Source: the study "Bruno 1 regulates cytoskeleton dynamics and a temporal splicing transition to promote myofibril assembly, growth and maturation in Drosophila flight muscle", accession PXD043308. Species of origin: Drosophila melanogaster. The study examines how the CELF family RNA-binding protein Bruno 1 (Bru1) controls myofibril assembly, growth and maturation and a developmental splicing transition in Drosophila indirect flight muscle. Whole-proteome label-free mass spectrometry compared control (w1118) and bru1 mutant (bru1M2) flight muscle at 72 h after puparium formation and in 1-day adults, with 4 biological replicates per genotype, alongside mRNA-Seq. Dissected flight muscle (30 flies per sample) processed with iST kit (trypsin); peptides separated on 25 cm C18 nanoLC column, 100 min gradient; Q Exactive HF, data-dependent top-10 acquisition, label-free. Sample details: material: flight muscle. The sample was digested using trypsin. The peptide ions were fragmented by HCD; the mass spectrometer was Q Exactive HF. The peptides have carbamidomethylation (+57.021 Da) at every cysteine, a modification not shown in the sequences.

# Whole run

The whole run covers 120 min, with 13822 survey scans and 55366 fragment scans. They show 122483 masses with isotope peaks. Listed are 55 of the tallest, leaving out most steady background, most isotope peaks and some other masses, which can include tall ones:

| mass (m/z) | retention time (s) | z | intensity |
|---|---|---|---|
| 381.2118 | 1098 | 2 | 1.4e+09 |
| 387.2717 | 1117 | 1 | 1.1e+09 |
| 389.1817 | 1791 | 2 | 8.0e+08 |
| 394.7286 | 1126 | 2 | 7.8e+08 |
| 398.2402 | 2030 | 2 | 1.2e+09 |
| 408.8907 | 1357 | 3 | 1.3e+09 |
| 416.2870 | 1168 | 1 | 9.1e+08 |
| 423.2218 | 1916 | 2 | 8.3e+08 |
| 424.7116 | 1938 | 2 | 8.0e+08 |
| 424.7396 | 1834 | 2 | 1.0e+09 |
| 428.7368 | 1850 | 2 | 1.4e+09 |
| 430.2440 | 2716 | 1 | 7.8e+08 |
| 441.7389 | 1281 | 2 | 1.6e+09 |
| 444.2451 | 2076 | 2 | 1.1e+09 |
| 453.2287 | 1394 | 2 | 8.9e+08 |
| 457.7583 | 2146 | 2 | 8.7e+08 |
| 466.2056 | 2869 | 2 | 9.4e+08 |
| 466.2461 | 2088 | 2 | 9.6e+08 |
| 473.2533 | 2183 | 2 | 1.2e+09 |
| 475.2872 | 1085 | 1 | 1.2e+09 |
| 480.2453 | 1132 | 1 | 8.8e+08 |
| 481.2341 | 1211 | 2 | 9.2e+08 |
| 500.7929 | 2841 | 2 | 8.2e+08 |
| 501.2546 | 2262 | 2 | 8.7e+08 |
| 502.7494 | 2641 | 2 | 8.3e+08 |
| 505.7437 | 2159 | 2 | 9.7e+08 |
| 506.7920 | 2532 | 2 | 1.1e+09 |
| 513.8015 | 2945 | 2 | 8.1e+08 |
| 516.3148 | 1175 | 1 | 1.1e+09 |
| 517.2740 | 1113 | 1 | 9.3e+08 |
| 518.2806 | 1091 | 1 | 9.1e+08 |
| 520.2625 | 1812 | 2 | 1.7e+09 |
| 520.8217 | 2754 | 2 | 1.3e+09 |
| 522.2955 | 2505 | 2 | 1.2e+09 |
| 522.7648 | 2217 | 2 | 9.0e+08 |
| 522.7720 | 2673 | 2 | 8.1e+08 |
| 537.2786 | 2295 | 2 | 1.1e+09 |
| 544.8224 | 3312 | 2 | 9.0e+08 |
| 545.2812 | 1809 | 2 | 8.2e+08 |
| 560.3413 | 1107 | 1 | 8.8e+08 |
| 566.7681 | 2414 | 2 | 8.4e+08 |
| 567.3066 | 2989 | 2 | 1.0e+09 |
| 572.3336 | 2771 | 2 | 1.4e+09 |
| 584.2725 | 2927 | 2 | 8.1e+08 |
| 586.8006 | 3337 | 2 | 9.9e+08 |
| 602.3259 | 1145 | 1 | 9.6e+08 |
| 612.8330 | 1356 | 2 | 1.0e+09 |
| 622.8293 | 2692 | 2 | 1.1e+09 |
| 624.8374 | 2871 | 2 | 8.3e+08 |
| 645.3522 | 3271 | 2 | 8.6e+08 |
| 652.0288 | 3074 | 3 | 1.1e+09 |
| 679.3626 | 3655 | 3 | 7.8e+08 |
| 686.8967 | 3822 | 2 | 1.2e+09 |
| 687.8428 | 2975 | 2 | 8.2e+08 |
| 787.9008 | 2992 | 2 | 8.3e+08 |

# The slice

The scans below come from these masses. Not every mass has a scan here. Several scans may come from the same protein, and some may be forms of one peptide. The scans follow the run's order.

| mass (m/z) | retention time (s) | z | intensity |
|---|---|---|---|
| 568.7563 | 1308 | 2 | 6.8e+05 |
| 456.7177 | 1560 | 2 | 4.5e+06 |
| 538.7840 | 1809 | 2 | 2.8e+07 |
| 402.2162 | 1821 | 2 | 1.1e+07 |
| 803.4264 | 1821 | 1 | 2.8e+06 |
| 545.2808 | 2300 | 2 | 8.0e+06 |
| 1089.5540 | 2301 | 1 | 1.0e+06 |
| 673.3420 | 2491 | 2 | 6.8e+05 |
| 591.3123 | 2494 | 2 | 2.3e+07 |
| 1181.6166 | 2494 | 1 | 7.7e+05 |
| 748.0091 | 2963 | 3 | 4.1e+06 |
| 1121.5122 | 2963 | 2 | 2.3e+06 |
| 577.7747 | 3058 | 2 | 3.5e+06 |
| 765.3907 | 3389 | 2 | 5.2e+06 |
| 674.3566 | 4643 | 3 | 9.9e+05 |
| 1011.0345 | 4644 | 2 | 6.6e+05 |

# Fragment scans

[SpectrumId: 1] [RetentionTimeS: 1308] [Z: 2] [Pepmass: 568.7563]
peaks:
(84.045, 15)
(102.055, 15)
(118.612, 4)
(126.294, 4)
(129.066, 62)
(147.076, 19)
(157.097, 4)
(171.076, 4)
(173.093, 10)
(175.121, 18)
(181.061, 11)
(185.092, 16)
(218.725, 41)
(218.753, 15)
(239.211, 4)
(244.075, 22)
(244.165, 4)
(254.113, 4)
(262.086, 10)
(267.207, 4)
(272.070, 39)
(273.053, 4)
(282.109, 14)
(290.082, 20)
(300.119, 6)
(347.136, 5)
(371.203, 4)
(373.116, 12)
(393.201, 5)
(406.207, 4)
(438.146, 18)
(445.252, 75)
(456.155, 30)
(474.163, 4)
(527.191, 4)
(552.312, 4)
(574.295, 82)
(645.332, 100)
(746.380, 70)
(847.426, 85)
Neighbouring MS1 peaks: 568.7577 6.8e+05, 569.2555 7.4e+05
Peaks accounted for: y1 +R at 175.121, y4 +GNV at 445.252, y5 +E at 574.295, y6 +A at 645.332, y7 +T at 746.380, y8 +T at 847.426, b2 +EC at 290.082, y3-NH3 at 371.203, b2-H2O at 272.070, b3-H2O at 373.116, b4-H2O at 474.163, a1 at 102.055, a2 at 262.086, int(TA) at 173.093, immonium E-H2O at 84.045
Proposed peptides:
- ECTTAEGNVR, 99%
Source protein: Lamin Dm0 (Lam, P08928)

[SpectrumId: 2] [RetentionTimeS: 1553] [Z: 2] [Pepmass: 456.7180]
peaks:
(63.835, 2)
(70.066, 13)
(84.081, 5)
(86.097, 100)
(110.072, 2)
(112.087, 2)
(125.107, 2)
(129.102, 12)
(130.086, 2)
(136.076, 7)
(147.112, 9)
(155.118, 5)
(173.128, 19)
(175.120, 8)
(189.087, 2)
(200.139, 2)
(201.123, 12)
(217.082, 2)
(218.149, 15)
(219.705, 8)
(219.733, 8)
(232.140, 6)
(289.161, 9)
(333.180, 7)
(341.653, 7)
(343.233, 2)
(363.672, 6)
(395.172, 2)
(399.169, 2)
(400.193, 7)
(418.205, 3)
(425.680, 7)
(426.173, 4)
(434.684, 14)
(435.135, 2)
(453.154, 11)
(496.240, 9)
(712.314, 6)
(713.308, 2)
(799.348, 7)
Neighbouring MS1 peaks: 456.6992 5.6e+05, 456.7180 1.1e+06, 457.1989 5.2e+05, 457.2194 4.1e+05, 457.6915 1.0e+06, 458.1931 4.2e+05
Peaks accounted for: y1 +K at 147.112, y2 +A at 218.149, y3 +D at 333.180, y4 +Y at 496.240, y6 +SE at 712.314, y7 +S at 799.348, b2 +LS at 201.123, y1-H2O at 129.102, y1-NH3 at 130.086, y2-H2O at 200.139, a2 at 173.128, int(SE-CO) at 189.087, int(SE) at 217.082, immonium K-NH3 at 84.081, immonium L/I at 86.097, immonium Y at 136.076
Proposed peptides:
- LSSEYDAK, 99%
Source protein: Lamin Dm0 (Lam, P08928)

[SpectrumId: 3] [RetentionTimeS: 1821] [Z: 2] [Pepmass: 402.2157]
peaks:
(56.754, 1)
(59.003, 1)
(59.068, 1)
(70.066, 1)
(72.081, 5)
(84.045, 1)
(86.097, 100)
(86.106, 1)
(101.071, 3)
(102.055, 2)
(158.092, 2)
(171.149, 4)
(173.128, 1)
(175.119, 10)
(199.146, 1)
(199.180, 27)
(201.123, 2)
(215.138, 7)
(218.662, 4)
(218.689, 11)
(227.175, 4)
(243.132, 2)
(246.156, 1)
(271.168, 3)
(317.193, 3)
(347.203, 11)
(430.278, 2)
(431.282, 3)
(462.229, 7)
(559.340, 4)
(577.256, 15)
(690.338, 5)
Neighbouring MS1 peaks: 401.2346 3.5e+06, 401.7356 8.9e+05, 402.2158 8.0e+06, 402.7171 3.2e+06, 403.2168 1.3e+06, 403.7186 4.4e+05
Peaks accounted for: y1 +R at 175.119, y2 +A at 246.156, y3 +T at 347.203, y4 +D at 462.229, y5 +D at 577.256, y6 +L at 690.338, b2 +LL at 227.175, y1-NH3 at 158.092, a2 at 199.180, immonium L/I at 86.097
Proposed peptides:
- LLDDTAR, 99%
Source protein: Lamin Dm0 (Lam, P08928)

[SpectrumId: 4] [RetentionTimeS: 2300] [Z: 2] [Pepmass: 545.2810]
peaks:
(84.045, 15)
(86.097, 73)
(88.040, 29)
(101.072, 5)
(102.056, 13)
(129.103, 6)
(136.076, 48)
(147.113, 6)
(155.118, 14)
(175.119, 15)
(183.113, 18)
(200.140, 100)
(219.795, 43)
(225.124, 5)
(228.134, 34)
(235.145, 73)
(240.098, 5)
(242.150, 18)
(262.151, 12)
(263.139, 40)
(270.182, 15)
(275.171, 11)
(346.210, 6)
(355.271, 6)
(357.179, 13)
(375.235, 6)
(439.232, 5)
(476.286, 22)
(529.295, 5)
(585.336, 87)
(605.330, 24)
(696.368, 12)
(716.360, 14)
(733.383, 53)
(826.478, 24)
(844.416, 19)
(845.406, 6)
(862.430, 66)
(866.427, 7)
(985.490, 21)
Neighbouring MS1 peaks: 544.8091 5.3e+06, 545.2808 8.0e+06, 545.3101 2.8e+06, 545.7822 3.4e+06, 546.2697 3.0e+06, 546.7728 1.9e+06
Peaks accounted for: y1 +R at 175.119, y2 +S at 262.151, y3 +L at 375.235, y4 +T at 476.286, y5 +E at 605.330, y6 +Q at 733.383, y7 +E at 862.430, b2 +NL at 228.134, b3 +E at 357.179, y6-NH3 at 716.360, y7-H2O at 844.416, y7-NH3 at 845.406, a2 at 200.140, immonium E-H2O at 84.045, immonium L/I at 86.097, immonium Q at 101.072, immonium E at 102.056
Proposed peptides:
- NLEQETLSR, 99%
Source protein: Lamin Dm0 (Lam, P08928)
Likely interfering peptide: YVLQPAAAGAK (2+), giving y1 at 147.113, b2 at 263.139, y3 at 275.171, y4 at 346.210, y7 at 585.336, y9 at 826.478

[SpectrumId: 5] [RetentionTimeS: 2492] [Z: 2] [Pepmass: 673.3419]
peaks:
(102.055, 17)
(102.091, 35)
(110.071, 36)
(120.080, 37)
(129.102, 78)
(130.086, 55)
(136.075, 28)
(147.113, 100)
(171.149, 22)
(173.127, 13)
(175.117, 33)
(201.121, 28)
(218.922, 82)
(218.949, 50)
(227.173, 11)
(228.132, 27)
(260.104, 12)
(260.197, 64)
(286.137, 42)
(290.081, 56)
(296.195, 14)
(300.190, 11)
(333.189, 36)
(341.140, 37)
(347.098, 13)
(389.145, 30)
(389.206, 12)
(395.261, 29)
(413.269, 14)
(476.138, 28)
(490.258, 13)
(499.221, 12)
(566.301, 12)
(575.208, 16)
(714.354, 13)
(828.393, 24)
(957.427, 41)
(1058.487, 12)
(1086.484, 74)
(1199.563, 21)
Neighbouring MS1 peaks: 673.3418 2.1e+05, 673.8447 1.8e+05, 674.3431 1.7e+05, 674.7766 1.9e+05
Peaks accounted for: y1 +K at 147.113, y2 +L at 260.197, b5 at 714.354, b6 +N at 828.393, b7 +E at 957.427, b8 +E at 1086.484, b9 +L at 1199.563, y1-H2O at 129.102, y1-NH3 at 130.086, y8-H2O at 1058.487, immonium E at 102.055
Proposed peptides:
- RLWEENEELK, 99%
Source protein: Lamin Dm0 (Lam, P08928)

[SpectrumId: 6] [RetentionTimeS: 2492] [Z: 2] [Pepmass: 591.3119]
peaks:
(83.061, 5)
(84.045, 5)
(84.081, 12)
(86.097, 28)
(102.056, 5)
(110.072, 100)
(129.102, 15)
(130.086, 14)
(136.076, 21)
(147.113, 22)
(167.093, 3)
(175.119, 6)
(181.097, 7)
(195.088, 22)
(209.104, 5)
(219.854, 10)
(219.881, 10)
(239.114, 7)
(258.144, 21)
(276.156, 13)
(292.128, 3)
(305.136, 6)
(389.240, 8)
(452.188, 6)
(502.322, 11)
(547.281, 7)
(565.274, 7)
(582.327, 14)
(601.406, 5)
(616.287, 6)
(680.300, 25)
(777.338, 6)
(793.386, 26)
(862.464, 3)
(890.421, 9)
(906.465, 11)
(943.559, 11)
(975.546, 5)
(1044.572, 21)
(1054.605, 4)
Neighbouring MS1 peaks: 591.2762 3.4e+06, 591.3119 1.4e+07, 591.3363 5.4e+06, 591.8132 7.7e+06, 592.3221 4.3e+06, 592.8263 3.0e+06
Peaks accounted for: y1 +K at 147.113, y2 +E at 276.156, y3 +L at 389.240, y4 +L at 502.322, b2 +HG at 195.088, b4 +QE at 452.188, b5 +I at 565.274, b6 +D at 680.300, b7 +L at 793.386, b8 +L at 906.465, y1-H2O at 129.102, y1-NH3 at 130.086, y2-H2O at 258.144, b3-H2O at 305.136, a2 at 167.093, immonium E-H2O at 84.045, immonium K-NH3 at 84.081, immonium L/I at 86.097, immonium E at 102.056, immonium H at 110.072
Proposed peptides:
- HGQEIDLLEK, 99%
Source protein: Lamin Dm0 (Lam, P08928)

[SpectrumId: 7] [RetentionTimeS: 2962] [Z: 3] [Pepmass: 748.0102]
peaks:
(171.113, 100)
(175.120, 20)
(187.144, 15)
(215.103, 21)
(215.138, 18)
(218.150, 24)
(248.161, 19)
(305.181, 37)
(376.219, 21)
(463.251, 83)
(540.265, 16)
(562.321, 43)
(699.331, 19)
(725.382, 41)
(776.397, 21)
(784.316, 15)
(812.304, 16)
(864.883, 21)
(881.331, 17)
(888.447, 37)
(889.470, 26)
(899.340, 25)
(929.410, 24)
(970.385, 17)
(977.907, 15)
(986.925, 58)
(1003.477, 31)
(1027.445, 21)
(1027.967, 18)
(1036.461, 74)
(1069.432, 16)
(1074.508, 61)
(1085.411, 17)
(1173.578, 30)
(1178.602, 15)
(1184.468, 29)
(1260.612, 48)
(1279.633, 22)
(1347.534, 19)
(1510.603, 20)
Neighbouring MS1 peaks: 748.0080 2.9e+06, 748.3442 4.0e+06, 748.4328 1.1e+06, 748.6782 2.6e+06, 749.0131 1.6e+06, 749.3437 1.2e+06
Peaks accounted for: y2 +AK at 218.150, y3 +S at 305.181, y4 +A at 376.219, y5 +S at 463.251, y6 +V at 562.321, y7 +Y at 725.382, y8 +Y at 888.447, y9 +D at 1003.477, y10 +A at 1074.508, y11 +V at 1173.578, y12 +S at 1260.612, y16 2+ at 864.883, y17 2+ +E at 929.410, y18 2+ +D at 986.925, y19 2+ +V at 1036.461, b2 +AV at 171.113, y19-H2O 2+ at 1027.445, int(VD) at 215.103
Proposed peptides:
- AVVDESEDHSVADYYVSASAK, 99%
Source protein: Lamin Dm0 (Lam, P08928)

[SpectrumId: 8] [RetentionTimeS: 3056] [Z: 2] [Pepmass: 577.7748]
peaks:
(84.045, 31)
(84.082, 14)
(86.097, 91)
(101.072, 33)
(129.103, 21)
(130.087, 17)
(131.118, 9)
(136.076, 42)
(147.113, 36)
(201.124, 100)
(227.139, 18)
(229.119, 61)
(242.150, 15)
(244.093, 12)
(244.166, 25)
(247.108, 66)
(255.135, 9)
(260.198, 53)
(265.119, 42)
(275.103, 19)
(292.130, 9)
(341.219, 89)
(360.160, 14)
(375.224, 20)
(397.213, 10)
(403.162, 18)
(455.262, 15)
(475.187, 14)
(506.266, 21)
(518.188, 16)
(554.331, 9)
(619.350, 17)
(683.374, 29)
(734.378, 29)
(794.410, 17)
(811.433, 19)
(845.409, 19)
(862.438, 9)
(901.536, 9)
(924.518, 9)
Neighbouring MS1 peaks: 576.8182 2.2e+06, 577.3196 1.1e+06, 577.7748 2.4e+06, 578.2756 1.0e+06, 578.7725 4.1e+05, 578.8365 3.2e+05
Peaks accounted for: y1 +K at 147.113, y2 +I at 260.198, y3 +D at 375.224, y4 +M at 506.266, y5 +L at 619.350, y6 +D at 734.378, y7 +Q at 862.438, y1-H2O at 129.103, y1-NH3 at 130.087, y7-NH3 at 845.409, b2-H2O at 275.103, b3-H2O at 403.162, b4-H2O at 518.188, a2 at 265.119, int(DL-CO) at 201.124, int(DL) at 229.119, int(QD) at 244.093, int(YQ) at 292.130, int(DLM) at 360.160, int(DLMD) at 475.187, immonium E-H2O at 84.045, immonium K-NH3 at 84.082, immonium L/I at 86.097, immonium Q at 101.072, immonium Y at 136.076
Proposed peptides:
- EYQDLMDIK, 99%
Source protein: Lamin Dm0 (Lam, P08928)

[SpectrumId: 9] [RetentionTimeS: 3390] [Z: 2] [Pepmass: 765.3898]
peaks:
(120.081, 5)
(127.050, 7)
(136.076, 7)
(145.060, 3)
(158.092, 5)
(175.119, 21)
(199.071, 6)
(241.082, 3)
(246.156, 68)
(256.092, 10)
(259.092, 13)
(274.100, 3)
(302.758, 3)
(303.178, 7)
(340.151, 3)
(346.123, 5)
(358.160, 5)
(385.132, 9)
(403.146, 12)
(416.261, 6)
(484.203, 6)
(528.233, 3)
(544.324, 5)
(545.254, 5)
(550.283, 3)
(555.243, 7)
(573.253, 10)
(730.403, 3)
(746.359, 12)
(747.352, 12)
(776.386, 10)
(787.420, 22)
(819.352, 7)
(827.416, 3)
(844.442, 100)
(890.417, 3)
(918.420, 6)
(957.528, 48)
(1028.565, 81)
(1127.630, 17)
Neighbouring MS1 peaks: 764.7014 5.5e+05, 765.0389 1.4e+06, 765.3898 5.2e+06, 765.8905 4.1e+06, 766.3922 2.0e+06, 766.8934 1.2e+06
Peaks accounted for: y1 +R at 175.119, y2 +Q at 303.178, y3 +L at 416.261, y4 +Q at 544.324, y5 +W at 730.403, y6 +G at 787.420, y7 +G at 844.442, y8 +I at 957.528, y9 +A at 1028.565, y10 +V at 1127.630, b2 +GS at 145.060, b3 +E at 274.100, b4 +E at 403.146, b6 +VA at 573.253, y1-NH3 at 158.092, y7-NH3 at 827.416, b2-H2O at 127.050, b3-H2O at 256.092, b4-H2O at 385.132, b5-H2O at 484.203, b6-H2O at 555.243, a6 at 545.254, int(EE-H2O) at 241.082, int(EE) at 259.092, int(EEV-H2O) at 340.151, int(SEE) at 346.123, int(EEV) at 358.160
Proposed peptides:
- GSEEVAIGGWQLQR, 99%
Source protein: Lamin Dm0 (Lam, P08928)

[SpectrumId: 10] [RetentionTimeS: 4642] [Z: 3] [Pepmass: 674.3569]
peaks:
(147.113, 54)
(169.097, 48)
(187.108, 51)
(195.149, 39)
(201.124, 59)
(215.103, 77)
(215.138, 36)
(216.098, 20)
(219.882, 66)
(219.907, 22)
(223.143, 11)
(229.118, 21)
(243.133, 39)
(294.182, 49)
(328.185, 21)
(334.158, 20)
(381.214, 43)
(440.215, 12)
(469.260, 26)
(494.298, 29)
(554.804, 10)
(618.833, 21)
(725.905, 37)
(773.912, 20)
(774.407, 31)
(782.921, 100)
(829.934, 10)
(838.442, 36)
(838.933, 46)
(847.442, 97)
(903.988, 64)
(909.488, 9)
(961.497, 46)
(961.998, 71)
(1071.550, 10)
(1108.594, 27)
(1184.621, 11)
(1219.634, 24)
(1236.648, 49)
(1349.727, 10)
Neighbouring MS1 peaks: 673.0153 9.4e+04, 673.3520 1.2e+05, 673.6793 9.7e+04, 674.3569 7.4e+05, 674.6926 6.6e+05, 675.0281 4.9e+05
Peaks accounted for: y1 +K at 147.113, y2 +F at 294.182, y3 +S at 381.214, y4 +L at 494.298, y9 at 1108.594, y9 2+ at 554.804, y10 2+ +Q at 618.833, y12 2+ +TI at 725.905, y13 2+ +N at 782.921, y14 2+ +E at 847.442, y15 2+ +L at 903.988, y16 2+ +D at 961.497, b2 +VD at 215.103, b3 +L at 328.185, y10-NH3 at 1219.634, y13-H2O 2+ at 773.912, y13-NH3 2+ at 774.407, y14-H2O 2+ at 838.442, y14-NH3 2+ at 838.933, a2 at 187.108, int(SL) at 201.124, int(TI) at 215.138, int(NT) at 216.098, int(DL) at 229.118, int(LE) at 243.133, y16 2+ isotope at 961.998
Proposed peptides:
- VDLENTIQSLREELSFK, 99%
Source protein: Lamin Dm0 (Lam, P08928)

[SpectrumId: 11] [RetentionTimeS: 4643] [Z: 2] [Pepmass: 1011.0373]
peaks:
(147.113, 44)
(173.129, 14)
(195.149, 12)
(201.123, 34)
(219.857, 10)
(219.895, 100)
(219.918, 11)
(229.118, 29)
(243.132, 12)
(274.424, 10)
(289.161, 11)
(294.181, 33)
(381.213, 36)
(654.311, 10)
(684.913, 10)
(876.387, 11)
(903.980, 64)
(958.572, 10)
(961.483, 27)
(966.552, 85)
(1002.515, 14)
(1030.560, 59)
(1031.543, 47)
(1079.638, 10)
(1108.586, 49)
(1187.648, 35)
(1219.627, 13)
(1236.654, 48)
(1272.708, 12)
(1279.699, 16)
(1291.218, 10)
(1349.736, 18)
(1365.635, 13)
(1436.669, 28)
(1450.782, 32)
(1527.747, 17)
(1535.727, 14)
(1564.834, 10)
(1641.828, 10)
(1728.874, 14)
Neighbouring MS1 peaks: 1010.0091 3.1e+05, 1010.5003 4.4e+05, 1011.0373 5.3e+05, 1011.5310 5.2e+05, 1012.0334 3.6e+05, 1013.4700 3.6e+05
Same neutral mass as scan 10, in a different charge state and at about the same time. Shared peaks include that scan's y1, y2, y3, y9, y15 2+ and y16 2+.
Peaks accounted for: y1 +K at 147.113, y2 +F at 294.181, y3 +S at 381.213, y9 at 1108.586, y10 +Q at 1236.654, y11 +I at 1349.736, y12 +T at 1450.782, y13 +N at 1564.834, y15 2+ +LE at 903.980, y16 2+ +D at 961.483, b13 at 1527.747, y10-NH3 at 1219.627, b6-H2O at 654.311, prec-NH3 2+ at 1002.515
Proposed peptides:
- VDLENTIQSLREELSFK, 99%
Source protein: Lamin Dm0 (Lam, P08928)

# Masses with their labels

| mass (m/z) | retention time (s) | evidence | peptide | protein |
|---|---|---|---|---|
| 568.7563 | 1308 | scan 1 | ECTTAEGNVR | Lam |
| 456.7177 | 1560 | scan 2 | LSSEYDAK | Lam |
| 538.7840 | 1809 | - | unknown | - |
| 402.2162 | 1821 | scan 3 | LLDDTAR | Lam |
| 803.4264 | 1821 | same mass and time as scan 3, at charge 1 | LLDDTAR | Lam |
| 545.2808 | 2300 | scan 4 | NLEQETLSR | Lam |
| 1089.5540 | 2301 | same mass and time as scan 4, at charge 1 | NLEQETLSR | Lam |
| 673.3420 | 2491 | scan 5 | RLWEENEELK | Lam |
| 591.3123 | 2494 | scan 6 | HGQEIDLLEK | Lam |
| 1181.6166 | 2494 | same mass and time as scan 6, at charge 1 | HGQEIDLLEK | Lam |
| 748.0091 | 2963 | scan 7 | AVVDESEDHSVADYYVSASAK | Lam |
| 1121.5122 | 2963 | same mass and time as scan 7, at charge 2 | AVVDESEDHSVADYYVSASAK | Lam |
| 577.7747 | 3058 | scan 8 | EYQDLMDIK | Lam |
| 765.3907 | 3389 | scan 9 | GSEEVAIGGWQLQR | Lam |
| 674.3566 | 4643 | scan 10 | VDLENTIQSLREELSFK | Lam |
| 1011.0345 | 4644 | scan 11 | VDLENTIQSLREELSFK | Lam |

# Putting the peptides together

- Scans 1, 2, 3, 4, 5, 6, 7, 8, 9, 10 and 11: 10 peptides of Lamin Dm0 (Lam, P08928). These scans cover residues 114-120, 131-140, 149-158, 205-230, 256-263, 357-366, 381-389, 450-470 and 491-504 of its 622 residues.